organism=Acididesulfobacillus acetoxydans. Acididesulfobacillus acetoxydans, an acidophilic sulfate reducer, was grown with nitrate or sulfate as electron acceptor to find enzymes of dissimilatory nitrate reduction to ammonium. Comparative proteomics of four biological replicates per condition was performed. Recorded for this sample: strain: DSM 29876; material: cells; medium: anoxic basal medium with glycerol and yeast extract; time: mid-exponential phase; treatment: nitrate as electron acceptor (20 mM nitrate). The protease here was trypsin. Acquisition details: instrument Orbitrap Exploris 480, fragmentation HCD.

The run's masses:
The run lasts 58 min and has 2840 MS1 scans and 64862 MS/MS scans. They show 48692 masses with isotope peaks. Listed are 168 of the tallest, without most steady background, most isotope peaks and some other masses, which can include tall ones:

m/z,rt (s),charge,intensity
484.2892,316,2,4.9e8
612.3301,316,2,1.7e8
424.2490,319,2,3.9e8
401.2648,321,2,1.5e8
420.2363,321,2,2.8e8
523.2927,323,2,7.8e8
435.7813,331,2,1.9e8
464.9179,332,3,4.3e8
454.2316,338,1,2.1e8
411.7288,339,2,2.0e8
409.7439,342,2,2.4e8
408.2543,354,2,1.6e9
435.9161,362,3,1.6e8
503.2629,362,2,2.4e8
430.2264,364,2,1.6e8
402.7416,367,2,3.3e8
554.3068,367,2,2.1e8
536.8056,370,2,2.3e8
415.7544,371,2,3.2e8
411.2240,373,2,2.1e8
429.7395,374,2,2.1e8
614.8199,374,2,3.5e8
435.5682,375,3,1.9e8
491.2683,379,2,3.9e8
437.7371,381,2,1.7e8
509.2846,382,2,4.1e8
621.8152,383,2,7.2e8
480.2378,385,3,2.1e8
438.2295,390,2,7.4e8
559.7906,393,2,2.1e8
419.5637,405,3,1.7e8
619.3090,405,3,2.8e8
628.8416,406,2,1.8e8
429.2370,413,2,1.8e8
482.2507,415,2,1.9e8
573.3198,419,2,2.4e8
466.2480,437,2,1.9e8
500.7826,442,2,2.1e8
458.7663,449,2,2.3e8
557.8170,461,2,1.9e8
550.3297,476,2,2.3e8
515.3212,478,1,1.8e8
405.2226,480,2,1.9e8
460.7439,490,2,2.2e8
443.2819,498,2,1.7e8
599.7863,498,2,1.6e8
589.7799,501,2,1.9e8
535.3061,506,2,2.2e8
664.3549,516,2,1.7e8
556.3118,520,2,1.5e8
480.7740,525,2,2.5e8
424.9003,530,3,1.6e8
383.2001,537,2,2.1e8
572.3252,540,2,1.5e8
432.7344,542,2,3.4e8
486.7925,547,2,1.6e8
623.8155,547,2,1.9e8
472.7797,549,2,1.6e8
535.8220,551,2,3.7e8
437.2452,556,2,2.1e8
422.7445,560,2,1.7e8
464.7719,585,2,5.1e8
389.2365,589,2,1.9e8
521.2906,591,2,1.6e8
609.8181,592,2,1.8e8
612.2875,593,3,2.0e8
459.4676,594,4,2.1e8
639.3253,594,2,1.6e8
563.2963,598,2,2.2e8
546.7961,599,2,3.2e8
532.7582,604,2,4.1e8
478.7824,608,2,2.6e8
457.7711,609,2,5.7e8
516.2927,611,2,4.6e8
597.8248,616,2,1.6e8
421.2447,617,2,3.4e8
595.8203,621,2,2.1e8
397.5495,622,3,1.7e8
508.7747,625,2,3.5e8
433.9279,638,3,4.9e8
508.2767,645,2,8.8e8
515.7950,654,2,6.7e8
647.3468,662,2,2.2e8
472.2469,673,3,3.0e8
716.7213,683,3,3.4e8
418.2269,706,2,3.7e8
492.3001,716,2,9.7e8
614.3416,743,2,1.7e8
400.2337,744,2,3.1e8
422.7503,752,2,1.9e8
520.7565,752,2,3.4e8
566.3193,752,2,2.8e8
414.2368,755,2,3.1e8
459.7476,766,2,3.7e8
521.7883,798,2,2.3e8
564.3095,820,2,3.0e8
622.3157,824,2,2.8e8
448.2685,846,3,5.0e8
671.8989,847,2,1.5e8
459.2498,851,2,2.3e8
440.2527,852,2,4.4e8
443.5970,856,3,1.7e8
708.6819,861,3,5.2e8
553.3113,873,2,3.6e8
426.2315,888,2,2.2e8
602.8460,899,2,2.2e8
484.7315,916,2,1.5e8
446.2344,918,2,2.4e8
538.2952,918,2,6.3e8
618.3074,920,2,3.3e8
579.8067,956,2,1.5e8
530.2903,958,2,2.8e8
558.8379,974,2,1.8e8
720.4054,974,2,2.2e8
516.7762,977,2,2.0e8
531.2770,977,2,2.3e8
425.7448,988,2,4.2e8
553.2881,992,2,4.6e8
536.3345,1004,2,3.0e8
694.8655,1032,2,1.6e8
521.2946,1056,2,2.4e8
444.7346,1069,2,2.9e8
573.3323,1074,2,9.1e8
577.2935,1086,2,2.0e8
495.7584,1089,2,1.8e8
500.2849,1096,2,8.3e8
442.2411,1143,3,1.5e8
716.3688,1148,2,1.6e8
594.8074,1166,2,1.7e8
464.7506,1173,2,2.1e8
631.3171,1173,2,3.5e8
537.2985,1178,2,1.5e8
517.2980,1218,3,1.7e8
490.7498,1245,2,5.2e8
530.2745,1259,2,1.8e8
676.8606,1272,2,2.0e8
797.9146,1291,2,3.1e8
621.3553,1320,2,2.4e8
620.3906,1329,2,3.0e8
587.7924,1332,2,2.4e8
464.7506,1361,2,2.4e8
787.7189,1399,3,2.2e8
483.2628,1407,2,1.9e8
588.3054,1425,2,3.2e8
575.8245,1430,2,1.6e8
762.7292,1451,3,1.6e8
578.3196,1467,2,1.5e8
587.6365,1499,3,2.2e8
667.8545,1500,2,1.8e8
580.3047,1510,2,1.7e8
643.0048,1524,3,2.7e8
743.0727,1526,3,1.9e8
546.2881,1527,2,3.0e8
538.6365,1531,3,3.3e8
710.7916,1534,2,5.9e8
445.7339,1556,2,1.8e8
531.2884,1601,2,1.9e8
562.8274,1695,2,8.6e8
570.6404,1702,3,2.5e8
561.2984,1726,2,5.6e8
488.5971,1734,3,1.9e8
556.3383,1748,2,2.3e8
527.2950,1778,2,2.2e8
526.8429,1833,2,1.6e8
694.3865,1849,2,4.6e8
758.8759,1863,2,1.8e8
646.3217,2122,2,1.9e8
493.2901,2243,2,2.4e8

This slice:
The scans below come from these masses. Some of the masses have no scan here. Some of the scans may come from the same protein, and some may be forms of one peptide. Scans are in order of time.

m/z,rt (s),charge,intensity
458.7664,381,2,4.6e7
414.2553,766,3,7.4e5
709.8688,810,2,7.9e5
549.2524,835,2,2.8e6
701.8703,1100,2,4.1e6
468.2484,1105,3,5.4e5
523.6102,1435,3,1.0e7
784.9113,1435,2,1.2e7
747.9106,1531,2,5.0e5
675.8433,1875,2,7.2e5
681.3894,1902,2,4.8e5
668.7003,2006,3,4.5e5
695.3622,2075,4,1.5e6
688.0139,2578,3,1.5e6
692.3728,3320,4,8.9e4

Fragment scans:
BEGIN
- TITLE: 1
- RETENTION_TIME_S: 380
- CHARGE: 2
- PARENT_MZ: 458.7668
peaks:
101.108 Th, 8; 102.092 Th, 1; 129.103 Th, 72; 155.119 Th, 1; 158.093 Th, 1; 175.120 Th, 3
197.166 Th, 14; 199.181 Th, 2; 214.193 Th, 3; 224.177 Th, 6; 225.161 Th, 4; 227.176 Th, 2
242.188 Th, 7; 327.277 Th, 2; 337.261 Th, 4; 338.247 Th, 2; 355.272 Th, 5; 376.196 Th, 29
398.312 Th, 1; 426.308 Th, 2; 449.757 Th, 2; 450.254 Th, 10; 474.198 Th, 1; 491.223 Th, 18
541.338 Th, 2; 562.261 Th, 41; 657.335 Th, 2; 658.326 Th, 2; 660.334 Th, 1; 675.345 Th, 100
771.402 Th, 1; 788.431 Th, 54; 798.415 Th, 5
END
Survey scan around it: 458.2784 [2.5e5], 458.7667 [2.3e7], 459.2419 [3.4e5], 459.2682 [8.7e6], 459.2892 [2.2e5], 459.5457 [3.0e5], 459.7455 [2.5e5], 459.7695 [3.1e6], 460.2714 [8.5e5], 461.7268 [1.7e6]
Marked peaks: 175.120 [y1] | 376.196 [y4] | 491.223 [y5] | 562.261 [y6] | 675.345 [y7] | 788.431 [y8] | 242.188 [b2] | 355.272 [b3] | 426.308 [b4] | 541.338 [b5] | 158.093 [y1-NH3] | 474.198 [y5-NH3] | 657.335 [y7-H2O] | 658.326 [y7-NH3] | 771.402 [y8-NH3] | 224.177 [b2-H2O] | 225.161 [b2-NH3] | 337.261 [b3-H2O] | 338.247 [b3-NH3] | 101.108 [a1] | 214.193 [a2] | 327.277 [a3] | 398.312 [a4] | 449.757 [parent-H2O++] | 450.254 [parent-NH3++] | 199.181 [int LL-CO] | 227.176 [int LL]
Peptide: KLLADGSGR
Match confidence: near certain, 99%
Source protein: Activator of (R)-2-hydroxyglutaryl-CoA dehydratase (DEACI_0126, A0A8S0X2U2)

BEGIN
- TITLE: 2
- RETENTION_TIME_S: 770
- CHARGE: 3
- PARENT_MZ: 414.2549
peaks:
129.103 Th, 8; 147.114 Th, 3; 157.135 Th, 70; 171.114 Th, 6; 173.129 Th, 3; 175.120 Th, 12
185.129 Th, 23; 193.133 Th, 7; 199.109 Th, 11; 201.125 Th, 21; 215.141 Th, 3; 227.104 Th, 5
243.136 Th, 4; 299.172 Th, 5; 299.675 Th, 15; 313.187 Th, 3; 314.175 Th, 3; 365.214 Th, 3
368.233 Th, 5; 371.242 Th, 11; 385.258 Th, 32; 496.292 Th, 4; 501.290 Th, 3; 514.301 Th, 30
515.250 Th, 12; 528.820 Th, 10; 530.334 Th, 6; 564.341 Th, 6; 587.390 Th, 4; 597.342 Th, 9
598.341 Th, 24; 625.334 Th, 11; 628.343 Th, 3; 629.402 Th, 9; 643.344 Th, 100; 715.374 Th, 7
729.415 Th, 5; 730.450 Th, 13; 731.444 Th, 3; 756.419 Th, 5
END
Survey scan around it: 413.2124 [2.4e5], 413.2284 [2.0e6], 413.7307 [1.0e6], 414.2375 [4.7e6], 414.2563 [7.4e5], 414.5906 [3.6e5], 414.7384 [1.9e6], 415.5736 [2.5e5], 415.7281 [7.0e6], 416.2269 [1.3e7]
Marked peaks: 175.120 [y1] | 528.820 [y10++] | 564.341 [y11++] | 185.129 [b2] | 313.187 [b4] | 597.342 [b7] | 157.135 [a2] | 299.172 [int AAGV]
Peptide: LAAGVNATIVRR
Match confidence: toss-up, 50%
Also possible: other, toss-up, 50%
Source protein: Activator of (R)-2-hydroxyglutaryl-CoA dehydratase (DEACI_0126, A0A8S0X2U2), if the peptide is right
Further peaks fit a co-eluting peptide: ALEEPLR, charge 2, m/z 414.24; its peaks: 314.175 [b3] | 385.258 [y3] | 514.301 [y4] | 643.344 [y5]

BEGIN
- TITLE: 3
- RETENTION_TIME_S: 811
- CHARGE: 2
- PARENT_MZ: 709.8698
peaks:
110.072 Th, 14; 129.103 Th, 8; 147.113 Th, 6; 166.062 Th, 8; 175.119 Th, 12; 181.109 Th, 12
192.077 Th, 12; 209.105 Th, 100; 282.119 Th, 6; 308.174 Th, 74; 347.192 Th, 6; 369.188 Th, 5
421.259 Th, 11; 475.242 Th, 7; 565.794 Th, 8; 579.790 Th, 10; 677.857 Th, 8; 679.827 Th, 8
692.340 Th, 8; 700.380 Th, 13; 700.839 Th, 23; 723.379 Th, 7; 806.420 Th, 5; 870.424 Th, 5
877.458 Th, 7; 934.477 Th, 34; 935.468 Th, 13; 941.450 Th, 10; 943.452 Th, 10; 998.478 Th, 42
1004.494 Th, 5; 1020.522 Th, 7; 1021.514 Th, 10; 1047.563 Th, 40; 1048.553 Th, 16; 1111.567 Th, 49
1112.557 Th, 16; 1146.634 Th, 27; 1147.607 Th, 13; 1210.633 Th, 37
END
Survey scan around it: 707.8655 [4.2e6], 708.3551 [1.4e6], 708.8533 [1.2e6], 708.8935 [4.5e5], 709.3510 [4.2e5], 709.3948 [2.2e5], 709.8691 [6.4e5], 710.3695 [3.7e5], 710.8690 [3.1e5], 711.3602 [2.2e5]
Marked peaks: 175.119 [y1] | 723.379 [y6] | 870.424 [y7] | 941.450 [y8] | 998.478 [y9] | 1111.567 [y10] | 1210.633 [y11] | 209.105 [b2] | 308.174 [b3] | 421.259 [b4] | 806.420 [y7-CH4SO] | 877.458 [y8-CH4SO] | 934.477 [y9-CH4SO] | 1047.563 [y10-CH4SO] | 1146.634 [y11-CH4SO] | 181.109 [a2] | 110.072 [Imm-H]
Peptide: AHVLGAM(ox)YQSGLR
Match confidence: near certain, 99%
Source protein: Activator of (R)-2-hydroxyglutaryl-CoA dehydratase (DEACI_0126, A0A8S0X2U2)

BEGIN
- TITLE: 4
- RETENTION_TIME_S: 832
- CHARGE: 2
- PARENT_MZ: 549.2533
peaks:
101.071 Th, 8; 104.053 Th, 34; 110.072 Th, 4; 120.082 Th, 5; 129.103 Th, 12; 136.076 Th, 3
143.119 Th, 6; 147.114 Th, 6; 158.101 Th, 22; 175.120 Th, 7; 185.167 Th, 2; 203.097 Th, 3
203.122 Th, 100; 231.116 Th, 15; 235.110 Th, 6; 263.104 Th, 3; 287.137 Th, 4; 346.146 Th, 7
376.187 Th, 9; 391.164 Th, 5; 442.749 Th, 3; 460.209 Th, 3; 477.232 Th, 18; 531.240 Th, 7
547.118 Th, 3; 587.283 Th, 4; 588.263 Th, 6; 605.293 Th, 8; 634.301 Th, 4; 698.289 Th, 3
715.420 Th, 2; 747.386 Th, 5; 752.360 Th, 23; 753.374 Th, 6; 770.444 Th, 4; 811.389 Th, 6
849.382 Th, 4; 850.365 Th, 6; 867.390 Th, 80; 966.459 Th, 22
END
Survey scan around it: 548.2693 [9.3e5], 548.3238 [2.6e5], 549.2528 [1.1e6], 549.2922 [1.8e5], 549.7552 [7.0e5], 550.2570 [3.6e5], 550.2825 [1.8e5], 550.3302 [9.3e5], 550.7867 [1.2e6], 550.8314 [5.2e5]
Marked peaks: 147.114 [y1] | 376.187 [y3] | 477.232 [y4] | 605.293 [y5] | 752.360 [y6] | 867.390 [y7] | 966.459 [y8] | 231.116 [b2] | 346.146 [b3] | 129.103 [y1-H2O] | 460.209 [y4-NH3] | 587.283 [y5-H2O] | 588.263 [y5-NH3] | 849.382 [y7-H2O] | 850.365 [y7-NH3] | 203.122 [a2] | 235.110 [int DF-CO] | 263.104 [int DF] | 391.164 [int DFQ] | 101.071 [Imm-Q] | 104.053 [Imm-M] | 120.082 [Imm-F]
Peptide: MVDFQTNDK
Match confidence: near certain, 99%
Source protein: Activator of (R)-2-hydroxyglutaryl-CoA dehydratase (DEACI_0126, A0A8S0X2U2)

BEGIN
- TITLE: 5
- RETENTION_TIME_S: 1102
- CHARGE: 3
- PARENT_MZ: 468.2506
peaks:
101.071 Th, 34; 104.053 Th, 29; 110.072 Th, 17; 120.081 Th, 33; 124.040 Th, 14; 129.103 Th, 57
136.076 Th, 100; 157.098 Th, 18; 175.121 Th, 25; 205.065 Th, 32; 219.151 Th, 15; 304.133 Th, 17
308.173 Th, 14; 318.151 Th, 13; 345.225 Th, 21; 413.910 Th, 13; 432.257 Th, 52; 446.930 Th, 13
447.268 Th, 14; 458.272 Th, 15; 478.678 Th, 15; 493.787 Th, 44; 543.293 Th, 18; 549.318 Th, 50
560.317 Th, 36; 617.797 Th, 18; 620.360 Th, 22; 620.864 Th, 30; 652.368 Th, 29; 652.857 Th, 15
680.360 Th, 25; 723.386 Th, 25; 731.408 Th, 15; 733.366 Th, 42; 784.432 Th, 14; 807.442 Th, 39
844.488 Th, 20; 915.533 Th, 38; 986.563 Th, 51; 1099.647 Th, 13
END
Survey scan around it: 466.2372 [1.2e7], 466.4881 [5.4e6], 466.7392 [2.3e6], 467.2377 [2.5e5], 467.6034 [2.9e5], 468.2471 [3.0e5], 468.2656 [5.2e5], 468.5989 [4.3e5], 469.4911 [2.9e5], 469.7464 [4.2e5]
Compared with scan 3, the neutral mass is about 16.00 Da lighter. Shared peaks include that scan's b3, y1 and y6.
Marked peaks: 175.121 [y1] | 345.225 [y3] | 432.257 [y4] | 560.317 [y5] | 723.386 [y6] | 308.173 [b3] | 549.318 [b6] | 680.360 [b7] | 543.293 [y5-NH3] | 652.368 [a7] | 101.071 [Imm-Q] | 104.053 [Imm-M] | 110.072 [Imm-H] | 136.076 [Imm-Y]
Peptide: AHVLGAMYQSGLR
Match confidence: near certain, 99%
Source protein: Activator of (R)-2-hydroxyglutaryl-CoA dehydratase (DEACI_0126, A0A8S0X2U2)
Further peaks fit a co-eluting peptide: VGM(ox)IAAIERGEKI, charge 3, m/z 468.27; its peaks: 157.098 [b2] | 304.133 [b3] | 731.408 [y6] | 844.488 [y7] | 915.533 [y8] | 986.563 [y9] | 1099.647 [y10]

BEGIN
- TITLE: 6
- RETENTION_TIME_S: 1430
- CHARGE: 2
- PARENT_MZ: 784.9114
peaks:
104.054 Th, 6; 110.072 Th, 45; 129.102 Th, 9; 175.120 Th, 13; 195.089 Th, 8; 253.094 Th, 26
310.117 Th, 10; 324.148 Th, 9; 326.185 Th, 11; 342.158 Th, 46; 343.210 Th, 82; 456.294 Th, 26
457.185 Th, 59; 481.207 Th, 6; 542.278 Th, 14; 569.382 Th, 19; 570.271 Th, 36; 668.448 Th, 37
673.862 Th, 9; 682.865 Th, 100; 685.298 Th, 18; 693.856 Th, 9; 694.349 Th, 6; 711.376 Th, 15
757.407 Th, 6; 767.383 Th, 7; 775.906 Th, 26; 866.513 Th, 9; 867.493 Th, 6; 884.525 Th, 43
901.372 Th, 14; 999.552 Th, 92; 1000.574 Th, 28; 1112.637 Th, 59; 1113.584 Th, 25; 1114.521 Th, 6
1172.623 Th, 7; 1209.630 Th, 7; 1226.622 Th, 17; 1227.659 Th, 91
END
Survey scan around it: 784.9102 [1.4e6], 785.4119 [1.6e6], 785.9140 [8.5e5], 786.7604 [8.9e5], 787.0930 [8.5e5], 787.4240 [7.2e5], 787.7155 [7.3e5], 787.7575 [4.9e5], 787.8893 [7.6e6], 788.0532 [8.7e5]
Marked peaks: 175.120 [y1] | 343.210 [y3] | 456.294 [y4] | 569.382 [y5] | 668.448 [y6] | 884.525 [y8] | 999.552 [y9] | 1112.637 [y10] | 1227.659 [y11] | 682.865 [y12++] | 711.376 [y13++] | 342.158 [b3] | 457.185 [b4] | 570.271 [b5] | 685.298 [b6] | 901.372 [b8] | 1226.622 [b11] | 326.185 [y3-NH3] | 866.513 [y8-H2O] | 867.493 [y8-NH3] | 673.862 [y12-H2O++] | 324.148 [b3-H2O] | 542.278 [a5] | 775.906 [parent-H2O++] | 195.089 [int GH] | 253.094 [int HD] | 310.117 [int GHD] | 481.207 [int HDID] | 110.072 [Imm-H]
Peptide: FGHDIDTDVIIPAR
Match confidence: near certain, 99%
Source protein: 3-isopropylmalate dehydratase small subunit (leuD, A0A8S0W3G7)

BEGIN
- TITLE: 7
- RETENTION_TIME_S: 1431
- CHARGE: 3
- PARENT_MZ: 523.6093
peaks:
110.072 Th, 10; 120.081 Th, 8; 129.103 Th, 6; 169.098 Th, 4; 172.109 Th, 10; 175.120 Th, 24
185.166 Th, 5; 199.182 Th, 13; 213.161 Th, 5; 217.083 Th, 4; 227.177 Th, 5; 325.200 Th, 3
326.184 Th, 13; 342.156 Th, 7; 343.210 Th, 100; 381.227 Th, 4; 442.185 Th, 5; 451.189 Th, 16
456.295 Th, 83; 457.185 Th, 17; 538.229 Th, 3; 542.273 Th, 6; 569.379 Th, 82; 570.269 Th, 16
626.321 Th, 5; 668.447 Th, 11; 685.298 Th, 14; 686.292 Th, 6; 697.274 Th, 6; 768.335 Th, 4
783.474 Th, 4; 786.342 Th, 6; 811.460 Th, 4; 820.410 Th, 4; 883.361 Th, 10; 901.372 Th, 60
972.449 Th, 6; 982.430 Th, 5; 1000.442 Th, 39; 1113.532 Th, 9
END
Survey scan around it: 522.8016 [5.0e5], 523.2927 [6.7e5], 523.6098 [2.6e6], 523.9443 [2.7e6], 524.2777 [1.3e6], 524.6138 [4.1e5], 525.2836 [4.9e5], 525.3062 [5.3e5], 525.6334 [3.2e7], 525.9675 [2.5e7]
Same neutral mass as scan 6, at another charge and at about the same time. Shared peaks include scan 6's b5, b6, b8, y1, y3, y4, y5 and y6.
Marked peaks: 175.120 [y1] | 343.210 [y3] | 172.109 [y3++] | 456.295 [y4] | 569.379 [y5] | 668.447 [y6] | 783.474 [y7] | 342.156 [b3] | 457.185 [b4] | 570.269 [b5] | 685.298 [b6] | 786.342 [b7] | 901.372 [b8] | 451.189 [b8++] | 1000.442 [b9] | 1113.532 [b10] | 325.200 [y3-H2O] | 326.184 [y3-NH3] | 768.335 [b7-H2O] | 883.361 [b8-H2O] | 442.185 [b8-H2O++] | 982.430 [b9-H2O] | 542.273 [a5] | 972.449 [a9] | 169.098 [int PA] | 185.166 [int VI-CO] | 199.182 [int II-CO] | 213.161 [int VI] | 217.083 [int DT] | 227.177 [int II] | 110.072 [Imm-H] | 120.081 [Imm-F]
Peptide: FGHDIDTDVIIPAR
Match confidence: near certain, 99%
Source protein: 3-isopropylmalate dehydratase small subunit (leuD, A0A8S0W3G7)

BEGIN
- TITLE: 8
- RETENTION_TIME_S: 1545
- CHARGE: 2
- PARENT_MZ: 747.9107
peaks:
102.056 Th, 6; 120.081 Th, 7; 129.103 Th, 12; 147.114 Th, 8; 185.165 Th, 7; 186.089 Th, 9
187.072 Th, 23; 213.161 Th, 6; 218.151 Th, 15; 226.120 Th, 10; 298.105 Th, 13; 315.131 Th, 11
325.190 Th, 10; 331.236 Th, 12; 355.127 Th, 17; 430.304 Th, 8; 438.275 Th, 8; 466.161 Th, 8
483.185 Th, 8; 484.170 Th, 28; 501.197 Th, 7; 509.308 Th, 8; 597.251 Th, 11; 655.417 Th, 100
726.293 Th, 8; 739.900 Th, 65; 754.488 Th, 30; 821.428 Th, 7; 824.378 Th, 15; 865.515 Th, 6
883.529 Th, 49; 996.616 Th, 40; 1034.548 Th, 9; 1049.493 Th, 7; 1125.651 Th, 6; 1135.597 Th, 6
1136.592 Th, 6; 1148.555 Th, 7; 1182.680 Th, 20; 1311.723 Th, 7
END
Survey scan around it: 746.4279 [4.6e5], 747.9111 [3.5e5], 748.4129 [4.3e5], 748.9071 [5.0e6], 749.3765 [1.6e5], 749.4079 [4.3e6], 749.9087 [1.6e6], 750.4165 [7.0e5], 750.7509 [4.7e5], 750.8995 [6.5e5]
Marked peaks: 821.428 [y7] | 1034.548 [y10] | 1135.597 [y11] | 213.161 [b2] | 185.165 [a2] | 120.081 [Imm-F] | 1136.592 [y11 M+1]
Peptide: LVFTGGVAYNQAVR
Match confidence: very likely, 90%
Source protein: Activator of (R)-2-hydroxyglutaryl-CoA dehydratase (DEACI_0126, A0A8S0X2U2)
Further peaks fit a co-eluting peptide: QGEGEIEVPQVLAK, charge 2, m/z 748.91; its peaks: 147.114 [y1] | 186.089 [b2] | 218.151 [y2] | 315.131 [b3] | 331.236 [y3] | 430.304 [y4] | 501.197 [b5] | 655.417 [y6] | 883.529 [y8] | 1125.651 [y10] | 1182.680 [y11] | 1311.723 [y12]

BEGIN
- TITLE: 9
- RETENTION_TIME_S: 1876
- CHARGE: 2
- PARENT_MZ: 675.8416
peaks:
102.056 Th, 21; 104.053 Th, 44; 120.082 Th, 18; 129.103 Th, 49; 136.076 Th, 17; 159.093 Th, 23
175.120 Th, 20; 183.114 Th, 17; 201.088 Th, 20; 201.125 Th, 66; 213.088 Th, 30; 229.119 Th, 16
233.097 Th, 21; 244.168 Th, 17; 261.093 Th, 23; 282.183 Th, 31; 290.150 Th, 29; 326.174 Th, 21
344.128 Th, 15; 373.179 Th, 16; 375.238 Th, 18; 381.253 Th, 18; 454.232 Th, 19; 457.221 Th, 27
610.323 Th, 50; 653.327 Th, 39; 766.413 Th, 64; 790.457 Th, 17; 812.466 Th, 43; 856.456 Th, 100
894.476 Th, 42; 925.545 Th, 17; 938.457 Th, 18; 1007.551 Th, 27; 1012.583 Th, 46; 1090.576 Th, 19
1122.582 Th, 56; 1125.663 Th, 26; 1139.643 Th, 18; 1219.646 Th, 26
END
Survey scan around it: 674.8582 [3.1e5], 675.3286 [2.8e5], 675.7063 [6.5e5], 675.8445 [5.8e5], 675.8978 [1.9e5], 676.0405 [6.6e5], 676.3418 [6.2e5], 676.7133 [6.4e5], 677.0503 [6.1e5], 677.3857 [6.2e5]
Marked peaks: 175.120 [y1] | 375.238 [y3] | 653.327 [y5] | 766.413 [y6] | 894.476 [y7] | 1007.551 [y8] | 1122.582 [y9] | 1219.646 [y10] | 610.323 [y10++] | 344.128 [b3] | 457.221 [b4] | 326.174 [int PDL] | 454.232 [int PDLQ] | 104.053 [Imm-M] | 136.076 [Imm-Y]
Peptide: MPDLQLYDLSR
Match confidence: near certain, 99%
Source protein: Dolichyl-phosphate-mannose-protein mannosyltransferase (DEACI_2651, A0A8S0X5W2)

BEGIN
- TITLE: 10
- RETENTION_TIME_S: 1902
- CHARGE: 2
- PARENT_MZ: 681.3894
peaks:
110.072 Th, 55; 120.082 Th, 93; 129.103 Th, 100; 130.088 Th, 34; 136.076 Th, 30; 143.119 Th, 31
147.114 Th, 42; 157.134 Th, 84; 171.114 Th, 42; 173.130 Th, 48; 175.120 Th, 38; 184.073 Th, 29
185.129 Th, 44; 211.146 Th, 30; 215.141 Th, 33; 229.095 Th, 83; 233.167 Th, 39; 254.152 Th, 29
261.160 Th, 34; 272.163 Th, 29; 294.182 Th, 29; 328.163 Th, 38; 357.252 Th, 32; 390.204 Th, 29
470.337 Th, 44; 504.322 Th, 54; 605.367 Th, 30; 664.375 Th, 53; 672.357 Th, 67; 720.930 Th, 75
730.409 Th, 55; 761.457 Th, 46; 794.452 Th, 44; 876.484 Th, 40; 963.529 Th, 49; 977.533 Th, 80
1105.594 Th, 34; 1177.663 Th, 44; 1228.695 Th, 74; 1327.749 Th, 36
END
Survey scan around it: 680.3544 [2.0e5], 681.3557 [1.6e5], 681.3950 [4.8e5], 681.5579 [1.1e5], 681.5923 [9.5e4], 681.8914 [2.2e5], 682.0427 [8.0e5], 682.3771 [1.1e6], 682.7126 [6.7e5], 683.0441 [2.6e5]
Marked peaks: 147.114 [y1] | 294.182 [y2] | 504.322 [y4] | 605.367 [y5] | 761.457 [y7] | 876.484 [y8] | 977.533 [y9] | 1177.663 [y11] | 185.129 [b2] | 272.163 [b3] | 129.103 [y1-H2O] | 130.088 [y1-NH3] | 254.152 [b3-H2O] | 157.134 [a2] | 120.082 [Imm-F]
Peptide: AISLTDGVTPIFK
Match confidence: near certain, 99%
Source protein: HTH ArsR-type DNA-binding domain protein (DEACI_2389, A0A8S0WYX7)

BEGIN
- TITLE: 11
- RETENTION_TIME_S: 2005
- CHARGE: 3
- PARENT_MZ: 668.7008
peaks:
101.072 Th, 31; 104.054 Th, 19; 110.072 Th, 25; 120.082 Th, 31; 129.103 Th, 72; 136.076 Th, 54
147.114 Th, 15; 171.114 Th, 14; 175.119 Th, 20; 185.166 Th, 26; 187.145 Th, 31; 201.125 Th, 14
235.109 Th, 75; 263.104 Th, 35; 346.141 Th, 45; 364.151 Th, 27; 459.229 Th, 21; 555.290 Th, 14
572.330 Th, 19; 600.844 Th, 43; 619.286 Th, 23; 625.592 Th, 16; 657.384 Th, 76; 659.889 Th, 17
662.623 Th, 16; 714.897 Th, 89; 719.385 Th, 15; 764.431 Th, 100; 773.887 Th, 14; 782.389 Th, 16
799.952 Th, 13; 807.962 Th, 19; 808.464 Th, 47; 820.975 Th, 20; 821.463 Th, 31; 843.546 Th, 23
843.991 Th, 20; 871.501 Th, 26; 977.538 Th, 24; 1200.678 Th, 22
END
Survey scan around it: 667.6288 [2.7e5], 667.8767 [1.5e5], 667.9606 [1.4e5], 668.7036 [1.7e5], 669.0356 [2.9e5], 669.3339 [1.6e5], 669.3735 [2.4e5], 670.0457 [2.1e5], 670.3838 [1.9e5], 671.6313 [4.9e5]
Marked peaks: 175.119 [y1] | 843.546 [y7] | 572.330 [y10++] | 1200.678 [y11] | 600.844 [y11++] | 657.384 [y12++] | 714.897 [y13++] | 764.431 [y14++] | 820.975 [y15++] | 871.501 [y16++] | 263.104 [b2] | 364.151 [b3] | 346.141 [b3-H2O] | 459.229 [b4-H2O] | 235.109 [a2] | 171.114 [int LG] | 101.072 [Imm-Q] | 120.082 [Imm-F]
Peptide: DFTLVDLGGQDSKIIQVR
Match confidence: near certain, 99%
Source protein: Activator of (R)-2-hydroxyglutaryl-CoA dehydratase (DEACI_0126, A0A8S0X2U2)

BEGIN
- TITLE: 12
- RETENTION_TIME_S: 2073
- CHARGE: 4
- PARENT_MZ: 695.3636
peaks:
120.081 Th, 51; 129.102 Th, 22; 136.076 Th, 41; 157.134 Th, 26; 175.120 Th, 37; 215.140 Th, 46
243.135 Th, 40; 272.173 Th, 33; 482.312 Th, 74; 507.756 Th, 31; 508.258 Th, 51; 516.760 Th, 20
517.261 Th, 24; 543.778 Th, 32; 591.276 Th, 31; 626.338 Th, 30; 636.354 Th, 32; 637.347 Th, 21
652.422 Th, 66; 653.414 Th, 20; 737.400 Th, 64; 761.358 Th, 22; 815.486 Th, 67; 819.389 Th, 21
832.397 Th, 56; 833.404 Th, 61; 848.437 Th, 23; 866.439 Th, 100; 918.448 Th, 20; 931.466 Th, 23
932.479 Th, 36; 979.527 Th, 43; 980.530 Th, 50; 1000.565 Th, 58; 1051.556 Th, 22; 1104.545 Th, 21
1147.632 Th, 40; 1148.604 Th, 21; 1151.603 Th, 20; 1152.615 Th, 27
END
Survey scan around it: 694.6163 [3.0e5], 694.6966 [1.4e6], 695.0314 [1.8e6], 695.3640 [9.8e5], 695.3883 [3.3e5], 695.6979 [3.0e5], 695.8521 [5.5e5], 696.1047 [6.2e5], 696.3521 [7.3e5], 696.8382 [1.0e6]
Marked peaks: 591.276 [y6] | 819.389 [y8] | 918.448 [y9] | 1151.603 [b22++] | 129.102 [y1-H2O] | 507.756 [y10-NH3++] | 120.081 [Imm-F] | 136.076 [Imm-Y]
Peptide: AHVLGAMYQSGLRDFTLVDLGGQDSK
Match confidence: toss-up, 60%
Also possible: other, toss-up, 40%
Source protein: Activator of (R)-2-hydroxyglutaryl-CoA dehydratase (DEACI_0126, A0A8S0X2U2), if the peptide is right
Further peaks fit a co-eluting peptide: AGNKGFDAAVTAIETANLYR, charge 3, m/z 694.70; its peaks: 175.120 [y1] | 761.358 [b8] | 832.397 [b9] | 866.439 [y7] | 931.466 [b10] | 979.527 [y8]

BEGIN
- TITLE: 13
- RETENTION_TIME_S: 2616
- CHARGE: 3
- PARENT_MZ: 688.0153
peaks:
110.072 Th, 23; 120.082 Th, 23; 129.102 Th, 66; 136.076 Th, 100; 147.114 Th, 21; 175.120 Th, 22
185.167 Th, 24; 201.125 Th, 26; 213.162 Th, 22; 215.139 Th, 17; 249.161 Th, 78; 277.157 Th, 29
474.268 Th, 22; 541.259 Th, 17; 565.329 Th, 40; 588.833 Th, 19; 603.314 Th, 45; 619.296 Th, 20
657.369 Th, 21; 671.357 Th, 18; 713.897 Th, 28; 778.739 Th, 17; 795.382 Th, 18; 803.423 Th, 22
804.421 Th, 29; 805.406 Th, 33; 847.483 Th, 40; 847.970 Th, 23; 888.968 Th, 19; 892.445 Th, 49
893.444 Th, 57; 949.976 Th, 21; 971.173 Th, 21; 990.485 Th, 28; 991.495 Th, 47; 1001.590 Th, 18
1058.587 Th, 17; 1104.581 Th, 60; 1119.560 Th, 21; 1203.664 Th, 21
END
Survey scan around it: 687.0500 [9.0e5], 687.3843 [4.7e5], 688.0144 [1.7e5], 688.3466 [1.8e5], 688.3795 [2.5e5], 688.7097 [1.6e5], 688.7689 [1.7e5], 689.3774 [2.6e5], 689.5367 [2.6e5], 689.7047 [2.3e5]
Marked peaks: 175.120 [y1] | 474.268 [y4] | 603.314 [y5] | 803.423 [y7] | 991.495 [y9] | 1104.581 [y10] | 1203.664 [y11] | 893.444 [y16++] | 949.976 [y17++] | 277.157 [b2] | 249.161 [a2] | 185.167 [int VL-CO] | 201.125 [int SL] | 213.162 [int VL] | 110.072 [Imm-H] | 136.076 [Imm-Y]
Peptide: YLENMAHVLGMSLEELGR
Match confidence: near certain, 99%
Source protein: Activator of (R)-2-hydroxyglutaryl-CoA dehydratase (DEACI_0126, A0A8S0X2U2)

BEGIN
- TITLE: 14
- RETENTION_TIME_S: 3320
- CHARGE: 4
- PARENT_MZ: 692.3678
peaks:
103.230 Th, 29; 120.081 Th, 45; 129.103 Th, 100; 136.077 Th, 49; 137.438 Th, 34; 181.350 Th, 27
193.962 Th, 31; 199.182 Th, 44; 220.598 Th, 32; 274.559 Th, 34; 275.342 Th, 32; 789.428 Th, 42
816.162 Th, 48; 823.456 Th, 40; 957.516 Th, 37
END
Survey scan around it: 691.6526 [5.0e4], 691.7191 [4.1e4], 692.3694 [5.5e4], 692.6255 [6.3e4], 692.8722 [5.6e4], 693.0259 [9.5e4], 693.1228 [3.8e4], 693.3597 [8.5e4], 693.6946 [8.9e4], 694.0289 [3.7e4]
Marked peaks: nothing assigned
Peptide: no reliable match

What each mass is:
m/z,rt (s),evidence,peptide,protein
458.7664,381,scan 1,KLLADGSGR,Activator of (R)-2-hydroxyglutaryl-CoA dehydratase (A0A8S0X2U2)
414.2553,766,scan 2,LAAGVNATIVRR (uncertain),"Activator of (R)-2-hydroxyglutaryl-CoA dehydratase (A0A8S0X2U2), if the peptide is right"
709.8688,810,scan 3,AHVLGAM(ox)YQSGLR,Activator of (R)-2-hydroxyglutaryl-CoA dehydratase (A0A8S0X2U2)
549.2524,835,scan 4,MVDFQTNDK,Activator of (R)-2-hydroxyglutaryl-CoA dehydratase (A0A8S0X2U2)
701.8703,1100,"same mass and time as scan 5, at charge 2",AHVLGAMYQSGLR,Activator of (R)-2-hydroxyglutaryl-CoA dehydratase (A0A8S0X2U2)
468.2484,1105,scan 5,AHVLGAMYQSGLR,Activator of (R)-2-hydroxyglutaryl-CoA dehydratase (A0A8S0X2U2)
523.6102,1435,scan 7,FGHDIDTDVIIPAR,leuD
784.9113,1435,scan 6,FGHDIDTDVIIPAR,leuD
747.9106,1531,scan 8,LVFTGGVAYNQAVR,Activator of (R)-2-hydroxyglutaryl-CoA dehydratase (A0A8S0X2U2)
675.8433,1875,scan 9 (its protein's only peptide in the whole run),MPDLQLYDLSR,Dolichyl-phosphate-mannose-protein mannosyltransferase (A0A8S0X5W2) (rests on one peptide)
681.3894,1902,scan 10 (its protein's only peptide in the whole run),AISLTDGVTPIFK,HTH ArsR-type DNA-binding domain protein (A0A8S0WYX7) (rests on one peptide)
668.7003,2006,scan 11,DFTLVDLGGQDSKIIQVR,Activator of (R)-2-hydroxyglutaryl-CoA dehydratase (A0A8S0X2U2)
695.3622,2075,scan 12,AHVLGAMYQSGLRDFTLVDLGGQDSK (uncertain),"Activator of (R)-2-hydroxyglutaryl-CoA dehydratase (A0A8S0X2U2), if the peptide is right"
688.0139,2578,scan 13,YLENMAHVLGMSLEELGR,Activator of (R)-2-hydroxyglutaryl-CoA dehydratase (A0A8S0X2U2)
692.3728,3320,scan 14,no label,-

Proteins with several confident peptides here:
- Scans 1, 3, 4, 5, 8, 11 and 13: 6 peptides of Activator of (R)-2-hydroxyglutaryl-CoA dehydratase (DEACI_0126, A0A8S0X2U2). These scans cover residues 158-188, 192-200, 208-225 and 282-304 of its 326 residues. Scans 2 and 12 may belong here too.